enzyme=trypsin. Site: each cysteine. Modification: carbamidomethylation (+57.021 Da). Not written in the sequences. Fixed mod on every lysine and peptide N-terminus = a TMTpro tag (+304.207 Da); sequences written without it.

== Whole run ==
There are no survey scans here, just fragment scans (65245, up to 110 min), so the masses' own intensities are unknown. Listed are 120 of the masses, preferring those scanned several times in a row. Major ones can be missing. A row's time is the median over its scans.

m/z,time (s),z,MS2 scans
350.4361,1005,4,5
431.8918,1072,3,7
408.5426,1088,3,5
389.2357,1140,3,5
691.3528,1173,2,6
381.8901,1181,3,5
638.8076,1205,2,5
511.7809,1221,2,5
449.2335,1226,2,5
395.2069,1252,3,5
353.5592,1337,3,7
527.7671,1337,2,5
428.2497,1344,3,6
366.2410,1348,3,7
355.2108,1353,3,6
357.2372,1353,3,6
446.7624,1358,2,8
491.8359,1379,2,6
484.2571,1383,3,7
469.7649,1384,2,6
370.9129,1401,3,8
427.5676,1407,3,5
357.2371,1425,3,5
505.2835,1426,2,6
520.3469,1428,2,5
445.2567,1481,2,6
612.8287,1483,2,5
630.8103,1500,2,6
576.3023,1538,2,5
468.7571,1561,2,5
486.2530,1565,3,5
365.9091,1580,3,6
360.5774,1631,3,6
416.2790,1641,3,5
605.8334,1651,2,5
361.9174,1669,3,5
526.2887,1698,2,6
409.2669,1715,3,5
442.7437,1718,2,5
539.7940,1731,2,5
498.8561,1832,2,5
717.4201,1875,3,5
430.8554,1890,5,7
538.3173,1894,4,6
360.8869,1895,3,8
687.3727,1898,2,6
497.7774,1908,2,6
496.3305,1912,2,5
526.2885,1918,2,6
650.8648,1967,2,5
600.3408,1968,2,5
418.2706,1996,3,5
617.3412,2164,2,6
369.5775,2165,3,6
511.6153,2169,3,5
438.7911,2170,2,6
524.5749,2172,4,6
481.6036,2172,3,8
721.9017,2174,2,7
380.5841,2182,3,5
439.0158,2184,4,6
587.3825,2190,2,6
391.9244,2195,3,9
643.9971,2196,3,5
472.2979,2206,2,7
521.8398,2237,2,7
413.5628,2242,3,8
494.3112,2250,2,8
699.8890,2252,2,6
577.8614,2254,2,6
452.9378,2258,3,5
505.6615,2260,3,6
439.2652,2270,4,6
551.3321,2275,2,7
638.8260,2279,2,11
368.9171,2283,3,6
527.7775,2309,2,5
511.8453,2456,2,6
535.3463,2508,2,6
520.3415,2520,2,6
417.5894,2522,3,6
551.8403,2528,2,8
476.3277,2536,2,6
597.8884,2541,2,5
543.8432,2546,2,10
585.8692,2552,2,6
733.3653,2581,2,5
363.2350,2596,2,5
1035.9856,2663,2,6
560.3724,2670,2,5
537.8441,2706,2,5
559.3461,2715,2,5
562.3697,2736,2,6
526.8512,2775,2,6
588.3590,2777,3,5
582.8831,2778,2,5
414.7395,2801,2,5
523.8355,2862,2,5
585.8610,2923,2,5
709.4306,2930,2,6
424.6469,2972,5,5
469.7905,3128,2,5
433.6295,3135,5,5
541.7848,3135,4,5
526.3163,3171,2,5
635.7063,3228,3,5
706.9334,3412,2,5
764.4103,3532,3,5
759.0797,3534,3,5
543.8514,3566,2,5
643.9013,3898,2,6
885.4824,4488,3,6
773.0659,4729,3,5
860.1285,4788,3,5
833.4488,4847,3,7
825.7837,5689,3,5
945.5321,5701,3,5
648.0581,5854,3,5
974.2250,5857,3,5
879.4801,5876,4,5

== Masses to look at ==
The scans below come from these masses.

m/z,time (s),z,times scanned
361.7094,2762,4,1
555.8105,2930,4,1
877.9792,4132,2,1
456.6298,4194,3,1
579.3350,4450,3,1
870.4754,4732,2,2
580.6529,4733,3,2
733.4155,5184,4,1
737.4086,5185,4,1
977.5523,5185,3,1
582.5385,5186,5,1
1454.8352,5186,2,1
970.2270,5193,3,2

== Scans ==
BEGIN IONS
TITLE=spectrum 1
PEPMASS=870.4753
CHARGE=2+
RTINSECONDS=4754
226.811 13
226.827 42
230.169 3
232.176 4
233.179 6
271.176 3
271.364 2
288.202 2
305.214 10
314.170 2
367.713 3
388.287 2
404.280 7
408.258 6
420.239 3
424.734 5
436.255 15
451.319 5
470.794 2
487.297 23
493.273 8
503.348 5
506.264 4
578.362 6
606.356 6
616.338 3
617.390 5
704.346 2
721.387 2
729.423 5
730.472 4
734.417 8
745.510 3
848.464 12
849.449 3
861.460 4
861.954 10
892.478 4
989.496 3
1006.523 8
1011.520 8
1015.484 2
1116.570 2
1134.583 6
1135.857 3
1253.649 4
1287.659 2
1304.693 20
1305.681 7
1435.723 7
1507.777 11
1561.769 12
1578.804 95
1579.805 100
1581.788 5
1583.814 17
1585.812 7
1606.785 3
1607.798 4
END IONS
Possible peptides: {"MGLQNYLQ[Deamidated]AQIR": "99%"}
Annotated peaks: 487.297: y4 | 1304.693: y11 | 436.255: b1 | 848.464: b5 | 305.214: intact tag | 861.954: precursor-NH3 2+ | 1006.523: y8 | 493.273: b2 | 1011.520: b6 | 734.417: b4 | 1435.723: b10-NH3 | 606.356: b3 | 408.258: a1 | 1134.583: y9 | 578.362: a3 | 729.423: y6 | 1253.649: b8 | 861.460: precursor-H2O 2+ | 892.478: y7 | 616.338: y5 | 271.176: y2-NH3 | 989.496: y8-NH3 | 1287.659: y11-NH3 | 288.202: y2 | 314.170: LQ[Deamidated]A internal

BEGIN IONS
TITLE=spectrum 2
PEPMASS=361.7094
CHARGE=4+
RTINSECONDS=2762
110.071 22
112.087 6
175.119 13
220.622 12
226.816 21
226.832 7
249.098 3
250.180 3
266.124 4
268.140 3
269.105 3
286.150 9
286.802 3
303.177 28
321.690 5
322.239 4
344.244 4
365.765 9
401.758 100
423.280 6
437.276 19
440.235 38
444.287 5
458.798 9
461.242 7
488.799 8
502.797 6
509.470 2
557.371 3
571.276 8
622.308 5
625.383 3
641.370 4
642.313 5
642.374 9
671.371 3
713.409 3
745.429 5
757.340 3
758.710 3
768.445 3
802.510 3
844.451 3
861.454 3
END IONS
Possible peptides: {"RLLDAMHQR": "99%"}
Annotated peaks: 401.758: b4 2+ | 440.235: y3 | 303.177: y2 | 110.071: H immonium | 437.276: b5 2+ | 175.119: y1 | 220.622: y3 2+ | 286.150: y2-NH3 | 571.276: y4 | 502.797: b6 2+ | 112.087: R-NH3 immonium | 642.313: y5 | 266.124: HQ internal | 344.244: b3 2+ | 757.340: y6 | 557.371: b2-NH3 | 802.510: b4 | 269.105: MH internal

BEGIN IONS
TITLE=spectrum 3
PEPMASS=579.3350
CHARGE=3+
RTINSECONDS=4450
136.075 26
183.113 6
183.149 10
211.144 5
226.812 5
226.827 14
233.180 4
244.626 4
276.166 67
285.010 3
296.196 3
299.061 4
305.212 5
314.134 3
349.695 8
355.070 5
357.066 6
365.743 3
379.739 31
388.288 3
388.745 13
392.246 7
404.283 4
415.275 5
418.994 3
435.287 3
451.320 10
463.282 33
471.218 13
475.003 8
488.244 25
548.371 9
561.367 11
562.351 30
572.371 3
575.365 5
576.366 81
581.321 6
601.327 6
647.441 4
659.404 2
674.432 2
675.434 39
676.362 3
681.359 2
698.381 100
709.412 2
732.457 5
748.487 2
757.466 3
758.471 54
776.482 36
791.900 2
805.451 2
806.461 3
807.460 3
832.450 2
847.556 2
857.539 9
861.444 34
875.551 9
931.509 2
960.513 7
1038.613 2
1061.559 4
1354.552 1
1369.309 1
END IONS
Possible peptides: {"SALVTVYPLPDTR": "99%"}
Annotated peaks: 698.381: y6 | 576.366: b3 | 276.166: y2 | 758.471: b5-H2O | 675.434: b4 | 776.482: b5 | 861.444: y7 | 463.282: b2 | 136.075: Y immonium | 488.244: y4 | 471.218: y4-NH3 | 183.149: PL-CO internal | 857.539: b6-H2O | 875.551: b6 | 548.371: a3 | 349.695: y6 2+ | 960.513: y8 | 392.246: b1 | 601.327: y5 | 211.144: PL internal | 305.212: intact tag | 1061.559: y9 | 244.626: y4 2+ | 647.441: a4 | 314.134: PDT internal | 435.287: a2 | 748.487: a5 | 1038.613: b7 | 847.556: a6 | 681.359: y6-NH3

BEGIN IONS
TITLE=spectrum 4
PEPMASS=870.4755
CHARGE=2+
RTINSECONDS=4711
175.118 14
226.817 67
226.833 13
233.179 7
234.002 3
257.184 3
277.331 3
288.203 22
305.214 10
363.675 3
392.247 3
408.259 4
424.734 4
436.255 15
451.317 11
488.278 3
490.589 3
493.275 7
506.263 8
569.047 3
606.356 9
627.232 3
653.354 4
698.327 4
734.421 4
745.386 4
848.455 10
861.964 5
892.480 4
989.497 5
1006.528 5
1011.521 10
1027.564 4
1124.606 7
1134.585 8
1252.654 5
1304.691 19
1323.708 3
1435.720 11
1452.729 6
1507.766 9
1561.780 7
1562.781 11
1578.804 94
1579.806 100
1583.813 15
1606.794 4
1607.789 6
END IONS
The same precursor as scan 1. A modification may sit on another residue here, which would move the fragments between the two sites. Shared peaks include scan 1's b4, b5, b6, y2, y7, y8, y9 and y11.
Possible peptides: {"MGLQNYLQAQ[Deamidated]IR": "99%"}
Annotated peaks: 288.203: y2 | 1304.691: y11 | 436.255: b1 | 175.118: y1 | 1435.720: b10-NH3 | 305.214: intact tag | 1011.521: b6 | 848.455: b5 | 606.356: b3 | 1134.585: y9 | 493.275: b2 | 1124.606: b7 | 1452.729: b10 | 989.497: y8-NH3 | 1252.654: b8 | 861.964: precursor-NH3 2+ | 1006.528: y8 | 734.421: b4 | 408.259: a1 | 892.480: y7 | 1323.708: b9 | 488.278: y4

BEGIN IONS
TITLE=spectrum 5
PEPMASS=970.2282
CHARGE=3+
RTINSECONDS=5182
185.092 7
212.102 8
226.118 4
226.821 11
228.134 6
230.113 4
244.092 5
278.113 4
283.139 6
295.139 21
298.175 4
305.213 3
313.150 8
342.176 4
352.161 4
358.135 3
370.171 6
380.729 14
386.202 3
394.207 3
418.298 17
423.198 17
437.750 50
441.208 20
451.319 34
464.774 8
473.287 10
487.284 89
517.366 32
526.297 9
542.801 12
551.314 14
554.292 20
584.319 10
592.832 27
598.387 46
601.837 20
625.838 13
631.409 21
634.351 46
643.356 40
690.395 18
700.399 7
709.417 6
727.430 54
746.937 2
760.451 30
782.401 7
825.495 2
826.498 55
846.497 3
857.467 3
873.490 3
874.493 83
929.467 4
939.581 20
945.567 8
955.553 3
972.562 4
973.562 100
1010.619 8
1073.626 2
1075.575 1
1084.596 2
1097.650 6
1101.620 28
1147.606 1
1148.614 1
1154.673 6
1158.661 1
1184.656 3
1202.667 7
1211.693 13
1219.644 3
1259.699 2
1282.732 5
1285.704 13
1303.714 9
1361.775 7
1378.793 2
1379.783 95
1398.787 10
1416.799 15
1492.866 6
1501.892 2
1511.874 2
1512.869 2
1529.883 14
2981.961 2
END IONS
Possible peptides: {"LVNENVQTTLIPAGGSAIVEFK": "99%"}
Annotated peaks: 973.562: b6 | 1379.783: y11 | 874.493: b5 | 826.498: y4 | 727.430: y3 | 598.387: y2 | 451.319: y1 | 517.366: b2 | 760.451: b4 | 1101.620: b7 | 631.409: b3 | 939.581: y5 | 441.208: PAGGSA internal | 690.395: y11 2+ | 418.298: b1 | 1416.799: b10 | 1529.883: b11 | 1285.704: b9-H2O | 1211.693: y9 | 1398.787: b10-H2O | 1303.714: b9 | 212.102: QT-H2O internal | 945.567: a6 | 1010.619: y6 | 1202.667: b8 | 1361.775: y11-H2O | 283.139: PAGG internal | 1154.673: y8 | 1492.866: y12 | 709.417: y3-H2O | 370.171: PAGGS internal | 1097.650: y7 | 228.134: VQ internal | 1282.732: y10 | 244.092: NE internal | 230.113: QT internal | 226.118: PAG internal | 342.176: NVQ internal | 305.213: intact tag | 857.467: b5-NH3 | 358.135: NEN internal | 955.553: b6-H2O | 846.497: a5 | 1184.656: b8-H2O | 746.937: y12 2+ | 1512.869: b11-NH3 | 1073.626: a7 | 1511.874: b11-H2O | 1501.892: a11 | 1084.596: b7-NH3

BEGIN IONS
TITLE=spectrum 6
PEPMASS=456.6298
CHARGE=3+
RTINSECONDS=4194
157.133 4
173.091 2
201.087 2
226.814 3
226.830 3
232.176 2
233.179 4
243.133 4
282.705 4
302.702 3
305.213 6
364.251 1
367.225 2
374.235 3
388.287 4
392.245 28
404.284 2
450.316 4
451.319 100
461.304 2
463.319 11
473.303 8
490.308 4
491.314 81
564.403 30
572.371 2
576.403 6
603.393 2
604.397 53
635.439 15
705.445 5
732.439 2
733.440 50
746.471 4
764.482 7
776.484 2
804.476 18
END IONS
Possible peptides: {"SVIEALK": "99%"}
Annotated peaks: 451.319: y1 | 491.314: b2 | 604.397: b3 | 733.440: b4 | 564.403: y2 | 392.245: b1 | 804.476: b5 | 635.439: y3 | 463.319: a2 | 473.303: b2-H2O | 764.482: y4 | 576.403: a3 | 305.213: intact tag | 705.445: a4 | 282.705: y2 2+ | 243.133: IE internal | 746.471: y4-H2O | 374.235: y4-NH3 2+ | 776.484: a5 | 173.091: EA-CO internal | 201.087: EA internal | 364.251: a1

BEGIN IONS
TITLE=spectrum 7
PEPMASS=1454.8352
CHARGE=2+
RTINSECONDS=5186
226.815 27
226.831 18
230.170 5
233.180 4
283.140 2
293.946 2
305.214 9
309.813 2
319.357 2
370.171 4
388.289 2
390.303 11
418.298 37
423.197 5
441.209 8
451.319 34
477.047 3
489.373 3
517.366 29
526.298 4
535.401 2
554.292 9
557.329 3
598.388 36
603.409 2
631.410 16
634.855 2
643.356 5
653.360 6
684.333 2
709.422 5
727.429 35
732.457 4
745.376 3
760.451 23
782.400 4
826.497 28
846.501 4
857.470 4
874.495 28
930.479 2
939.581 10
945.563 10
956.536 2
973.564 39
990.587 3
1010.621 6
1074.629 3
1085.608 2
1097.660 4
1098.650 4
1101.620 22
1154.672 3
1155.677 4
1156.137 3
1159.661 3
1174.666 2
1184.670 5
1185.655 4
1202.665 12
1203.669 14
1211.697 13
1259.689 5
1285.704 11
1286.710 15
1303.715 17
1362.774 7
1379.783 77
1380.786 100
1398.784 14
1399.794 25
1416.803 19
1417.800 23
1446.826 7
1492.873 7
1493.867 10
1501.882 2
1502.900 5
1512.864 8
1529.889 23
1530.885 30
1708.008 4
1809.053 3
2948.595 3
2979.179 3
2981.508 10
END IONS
The same neutral mass as scan 5, in a different charge state and at about the same time. The peaks in common include scan 5's y4, y5, y6, y7, y8, y9, y11 and y12.
Possible peptides: {"LVNENVQTTLIPAGGSAIVEFK": "99%"}
Annotated peaks: 1380.786: y11 13C | 1379.783: y11 | 973.564: b6 | 418.298: b1 | 598.388: y2 | 727.429: y3 | 451.319: y1 | 1530.885: b11 13C | 517.366: b2 | 826.497: y4 | 874.495: b5 | 1529.889: b11 | 760.451: b4 | 1417.800: b10 13C | 1101.620: b7 | 1416.803: b10 | 1303.715: b9 | 631.410: b3 | 1286.710: b9-H2O 13C | 1203.669: b8 13C | 1398.784: b10-H2O | 1211.697: y9 | 1202.665: b8 | 1285.704: b9-H2O | 390.303: a1 | 1493.867: y12 13C | 945.563: a6 | 939.581: y5 | 305.214: intact tag | 1512.864: b11-NH3 | 441.209: PAGGSA internal | 1492.873: y12 | 1010.621: y6 | 709.422: y3-H2O | 732.457: a4 | 1155.677: y8 13C | 1097.660: y7 | 370.171: PAGGS internal | 846.501: a5 | 857.470: b5-NH3 | 1154.672: y8 | 489.373: a2 | 1174.666: a8 | 956.536: b6-NH3 | 283.140: PAGG internal | 603.409: a3 | 1501.882: a11

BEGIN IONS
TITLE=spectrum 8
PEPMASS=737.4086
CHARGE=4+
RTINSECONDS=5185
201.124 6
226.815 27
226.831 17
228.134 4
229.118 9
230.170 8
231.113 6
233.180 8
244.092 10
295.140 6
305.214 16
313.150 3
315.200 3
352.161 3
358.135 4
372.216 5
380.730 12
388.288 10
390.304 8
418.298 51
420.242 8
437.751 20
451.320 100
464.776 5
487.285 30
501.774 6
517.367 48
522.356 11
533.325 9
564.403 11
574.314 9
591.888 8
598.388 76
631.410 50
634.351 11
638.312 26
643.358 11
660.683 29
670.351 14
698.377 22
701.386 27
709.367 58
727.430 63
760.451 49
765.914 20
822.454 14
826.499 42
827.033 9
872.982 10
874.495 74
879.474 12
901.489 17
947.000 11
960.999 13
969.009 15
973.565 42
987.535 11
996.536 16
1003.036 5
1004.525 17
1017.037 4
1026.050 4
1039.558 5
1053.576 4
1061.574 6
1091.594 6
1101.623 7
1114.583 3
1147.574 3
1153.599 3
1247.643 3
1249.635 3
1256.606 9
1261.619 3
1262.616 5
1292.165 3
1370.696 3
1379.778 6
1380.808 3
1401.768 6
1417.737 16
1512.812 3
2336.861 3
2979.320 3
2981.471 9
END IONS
Possible peptides: no confident match

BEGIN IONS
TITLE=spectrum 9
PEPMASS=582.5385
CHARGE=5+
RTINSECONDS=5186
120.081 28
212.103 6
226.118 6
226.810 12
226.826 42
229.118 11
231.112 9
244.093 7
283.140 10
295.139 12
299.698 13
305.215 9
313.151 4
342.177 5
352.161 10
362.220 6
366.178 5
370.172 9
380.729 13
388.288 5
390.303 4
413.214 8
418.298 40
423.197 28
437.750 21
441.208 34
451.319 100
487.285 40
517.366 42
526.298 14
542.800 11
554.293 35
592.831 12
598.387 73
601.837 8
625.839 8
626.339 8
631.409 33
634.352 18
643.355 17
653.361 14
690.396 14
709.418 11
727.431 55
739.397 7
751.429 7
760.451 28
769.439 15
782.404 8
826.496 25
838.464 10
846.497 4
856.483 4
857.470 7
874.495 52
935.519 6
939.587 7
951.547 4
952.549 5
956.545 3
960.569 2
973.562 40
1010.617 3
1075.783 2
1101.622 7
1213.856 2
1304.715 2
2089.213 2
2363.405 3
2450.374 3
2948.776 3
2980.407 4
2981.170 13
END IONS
The same neutral mass as scan 7, in a different charge state and at about the same time. Shared peaks include scan 7's b6, b7, y1, y2, y3, y4, y5 and y6.
Possible peptides: {"LVNENVQTTLIPAGGSAIVEFK": "99%"}
Annotated peaks: 451.319: y1 | 598.387: y2 | 727.431: y3 | 874.495: b5 | 517.366: b2 | 418.298: b1 | 973.562: b6 | 441.208: PAGGSA internal | 631.409: b3 | 760.451: b4 | 120.081: F immonium | 826.496: y4 | 690.396: y11 2+ | 299.698: y2 2+ | 229.118: VE internal | 709.418: y3-H2O | 283.140: PAGG internal | 305.215: intact tag | 370.172: PAGGS internal | 244.093: NE internal | 1101.622: b7 | 857.470: b5-NH3 | 939.587: y5 | 226.118: PAG internal | 342.177: NVQ internal | 390.303: a1 | 846.497: a5 | 856.483: b5-H2O | 1010.617: y6

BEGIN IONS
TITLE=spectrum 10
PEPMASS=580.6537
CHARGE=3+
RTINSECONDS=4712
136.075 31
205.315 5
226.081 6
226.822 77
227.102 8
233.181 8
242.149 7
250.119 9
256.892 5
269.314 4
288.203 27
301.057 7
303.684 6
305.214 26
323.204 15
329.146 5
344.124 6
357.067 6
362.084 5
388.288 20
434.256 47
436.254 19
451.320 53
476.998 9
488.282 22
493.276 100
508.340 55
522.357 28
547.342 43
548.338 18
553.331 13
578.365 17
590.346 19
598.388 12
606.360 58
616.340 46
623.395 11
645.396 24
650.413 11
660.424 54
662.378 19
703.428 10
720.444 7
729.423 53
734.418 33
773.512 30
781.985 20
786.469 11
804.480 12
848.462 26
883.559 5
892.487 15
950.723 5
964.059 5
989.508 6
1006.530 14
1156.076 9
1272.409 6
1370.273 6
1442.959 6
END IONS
The same neutral mass as scan 4, at another charge and at about the same time. Recurring here: scan 4's b2, b3, b4, b5, y2, y4, y7 and y8.
Possible peptides: {"MGLQNYLQAQ[Deamidated]IR": "95%"}
Annotated peaks: 493.276: b2 | 606.360: b3 | 729.423: y6 | 616.340: y5 | 734.418: b4 | 136.075: Y immonium | 288.203: y2 | 305.214: intact tag | 848.462: b5 | 488.282: y4 | 436.254: b1 | 578.365: a3 | 892.487: y7 | 1006.530: y8 | 989.508: y8-NH3 | 329.146: QAQ[Deamidated] internal

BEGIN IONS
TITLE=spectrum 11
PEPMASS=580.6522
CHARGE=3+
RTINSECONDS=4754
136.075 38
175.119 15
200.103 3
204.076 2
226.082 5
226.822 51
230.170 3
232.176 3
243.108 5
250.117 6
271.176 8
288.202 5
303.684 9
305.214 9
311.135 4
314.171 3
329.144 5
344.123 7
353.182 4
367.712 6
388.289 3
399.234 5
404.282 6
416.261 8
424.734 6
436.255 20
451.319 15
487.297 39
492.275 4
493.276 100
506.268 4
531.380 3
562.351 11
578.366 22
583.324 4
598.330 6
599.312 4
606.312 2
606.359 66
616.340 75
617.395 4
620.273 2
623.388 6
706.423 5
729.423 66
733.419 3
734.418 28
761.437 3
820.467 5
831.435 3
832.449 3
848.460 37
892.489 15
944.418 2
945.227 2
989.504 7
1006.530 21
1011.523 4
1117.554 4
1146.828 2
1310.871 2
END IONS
Same neutral mass as scan 1, at another charge and at about the same time. Shared peaks include scan 1's b5, b6, y2, y4, y5, y6, y7 and y8.
Possible peptides: {"MGLQNYLQ[Deamidated]AQIR": "99%"}
Annotated peaks: 493.276: b2 | 616.340: y5 | 606.359: b3 | 729.423: y6 | 487.297: y4 | 136.075: Y immonium | 848.460: b5 | 734.418: b4 | 578.366: a3 | 1006.530: y8 | 436.255: b1 | 892.489: y7 | 175.119: y1 | 305.214: intact tag | 416.261: y3 | 271.176: y2-NH3 | 989.504: y8-NH3 | 399.234: y3-NH3 | 820.467: a5 | 706.423: a4 | 288.202: y2 | 329.144: Q[Deamidated]AQ internal | 243.108: QN internal | 1011.523: b6 | 1117.554: y9-NH3 | 599.312: y5-NH3 | 831.435: b5-NH3 | 200.103: AQ internal | 314.171: LQ[Deamidated]A internal

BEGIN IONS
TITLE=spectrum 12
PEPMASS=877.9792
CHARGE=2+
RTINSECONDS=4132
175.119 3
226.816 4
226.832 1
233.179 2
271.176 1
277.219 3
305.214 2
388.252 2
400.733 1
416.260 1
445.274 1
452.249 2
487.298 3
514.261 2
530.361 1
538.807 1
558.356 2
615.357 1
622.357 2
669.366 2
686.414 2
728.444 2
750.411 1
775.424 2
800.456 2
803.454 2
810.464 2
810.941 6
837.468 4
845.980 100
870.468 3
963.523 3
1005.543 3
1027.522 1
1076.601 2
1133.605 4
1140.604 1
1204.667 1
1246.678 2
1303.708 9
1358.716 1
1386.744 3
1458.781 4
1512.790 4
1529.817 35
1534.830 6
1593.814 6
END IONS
Against scan 11, this peptide measures about 15.01 Da heavier. Recurring here: scan 11's y1, y3 and y4.
Possible peptides: {"M[Oxidation]GLQNYLQAQIR": "90%"}
Annotated peaks: 845.980: precursor-CH4SO 2+ | 1303.708: y11 | 1133.605: y9 | 175.119: y1 | 1005.543: y8 | 963.523: b6-CH4SO | 487.298: y4 | 1076.601: b7-CH4SO | 558.356: b3-CH4SO | 686.414: b4-CH4SO | 728.444: y6 | 800.456: b5-CH4SO | 305.214: intact tag | 452.249: b1 | 1246.678: y10 | 622.357: b3 | 615.357: y5 | 1027.522: b6 | 1204.667: b8-CH4SO | 445.274: b2-CH4SO | 750.411: b4 | 1140.604: b7 | 271.176: y2-NH3 | 416.260: y3

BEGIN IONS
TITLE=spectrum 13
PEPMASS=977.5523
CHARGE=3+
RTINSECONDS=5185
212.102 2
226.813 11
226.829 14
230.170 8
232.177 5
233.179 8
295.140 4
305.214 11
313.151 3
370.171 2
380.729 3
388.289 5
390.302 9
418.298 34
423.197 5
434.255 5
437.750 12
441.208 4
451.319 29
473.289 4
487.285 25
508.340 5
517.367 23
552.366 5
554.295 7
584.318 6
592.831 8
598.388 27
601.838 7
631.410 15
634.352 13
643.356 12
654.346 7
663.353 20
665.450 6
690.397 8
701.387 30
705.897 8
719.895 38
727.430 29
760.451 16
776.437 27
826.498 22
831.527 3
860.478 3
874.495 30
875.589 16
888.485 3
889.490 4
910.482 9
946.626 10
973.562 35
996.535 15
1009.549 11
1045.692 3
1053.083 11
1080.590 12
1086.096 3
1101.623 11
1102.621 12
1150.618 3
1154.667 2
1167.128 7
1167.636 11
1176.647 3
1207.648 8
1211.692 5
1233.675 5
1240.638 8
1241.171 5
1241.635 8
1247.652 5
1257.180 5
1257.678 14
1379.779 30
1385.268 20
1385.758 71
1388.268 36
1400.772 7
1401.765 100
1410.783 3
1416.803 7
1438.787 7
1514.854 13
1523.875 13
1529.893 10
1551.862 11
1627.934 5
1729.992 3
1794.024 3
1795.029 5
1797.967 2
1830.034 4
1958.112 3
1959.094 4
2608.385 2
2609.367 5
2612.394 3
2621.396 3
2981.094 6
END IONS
Possible peptides: unidentified

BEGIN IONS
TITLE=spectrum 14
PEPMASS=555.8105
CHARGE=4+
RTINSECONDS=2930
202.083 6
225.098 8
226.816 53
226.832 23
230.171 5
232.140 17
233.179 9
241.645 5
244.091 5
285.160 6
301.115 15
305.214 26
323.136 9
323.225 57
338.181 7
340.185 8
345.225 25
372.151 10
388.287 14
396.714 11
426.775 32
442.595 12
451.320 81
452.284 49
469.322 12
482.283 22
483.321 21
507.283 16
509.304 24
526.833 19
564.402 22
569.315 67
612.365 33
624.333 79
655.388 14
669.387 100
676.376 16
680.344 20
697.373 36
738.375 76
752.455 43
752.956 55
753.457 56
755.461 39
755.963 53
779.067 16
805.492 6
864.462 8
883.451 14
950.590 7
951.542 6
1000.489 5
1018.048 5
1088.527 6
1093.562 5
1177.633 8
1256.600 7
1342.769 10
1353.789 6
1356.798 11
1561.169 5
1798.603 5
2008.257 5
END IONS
Possible peptides: {"DKISNGNWQSHIGR": "99%"}
Annotated peaks: 669.387: b7 2+ | 569.315: y5 | 697.373: y6 | 612.365: b6 2+ | 426.775: b2 2+ | 305.214: intact tag | 345.225: y3 | 482.283: y4 | 483.321: b3 2+ | 680.344: y6-NH3 | 526.833: b4 2+ | 232.140: y2 | 883.451: y7 | 340.185: y6-H2O 2+ | 338.181: SHI internal | 285.160: y5 2+ | 241.645: y4 2+

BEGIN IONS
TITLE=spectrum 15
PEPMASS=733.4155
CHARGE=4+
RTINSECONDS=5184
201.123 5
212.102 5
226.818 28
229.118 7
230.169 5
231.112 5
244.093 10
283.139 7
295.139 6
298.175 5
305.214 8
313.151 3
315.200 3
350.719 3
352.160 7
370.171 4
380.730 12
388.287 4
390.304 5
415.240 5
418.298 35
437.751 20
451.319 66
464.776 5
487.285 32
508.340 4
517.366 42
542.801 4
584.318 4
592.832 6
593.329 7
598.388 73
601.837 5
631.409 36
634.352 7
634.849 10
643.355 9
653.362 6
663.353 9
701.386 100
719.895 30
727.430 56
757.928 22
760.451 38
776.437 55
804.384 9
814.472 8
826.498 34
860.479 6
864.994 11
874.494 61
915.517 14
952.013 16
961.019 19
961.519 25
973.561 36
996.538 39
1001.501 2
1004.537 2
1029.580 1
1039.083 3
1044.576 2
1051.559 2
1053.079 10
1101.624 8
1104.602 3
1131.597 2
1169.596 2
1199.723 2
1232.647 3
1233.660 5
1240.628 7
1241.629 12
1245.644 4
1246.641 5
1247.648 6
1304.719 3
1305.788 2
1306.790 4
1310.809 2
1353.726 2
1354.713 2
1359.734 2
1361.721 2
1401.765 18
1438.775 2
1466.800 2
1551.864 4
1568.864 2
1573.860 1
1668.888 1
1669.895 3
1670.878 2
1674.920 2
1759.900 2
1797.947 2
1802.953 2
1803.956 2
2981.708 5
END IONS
Possible peptides: unassigned

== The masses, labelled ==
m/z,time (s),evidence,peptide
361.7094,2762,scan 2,RLLDAMHQR
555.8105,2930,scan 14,DKISNGNWQSHIGR
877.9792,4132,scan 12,M[Oxidation]GLQNYLQAQIR
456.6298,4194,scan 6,SVIEALK
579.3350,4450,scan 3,SALVTVYPLPDTR
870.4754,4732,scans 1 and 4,MGLQNYLQ[Deamidated]AQIR
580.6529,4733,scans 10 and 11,MGLQNYLQ[Deamidated]AQIR
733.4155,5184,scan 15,not assigned
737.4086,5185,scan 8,not assigned
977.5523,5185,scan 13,not assigned
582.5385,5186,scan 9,LVNENVQTTLIPAGGSAIVEFK
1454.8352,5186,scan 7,LVNENVQTTLIPAGGSAIVEFK
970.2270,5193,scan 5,LVNENVQTTLIPAGGSAIVEFK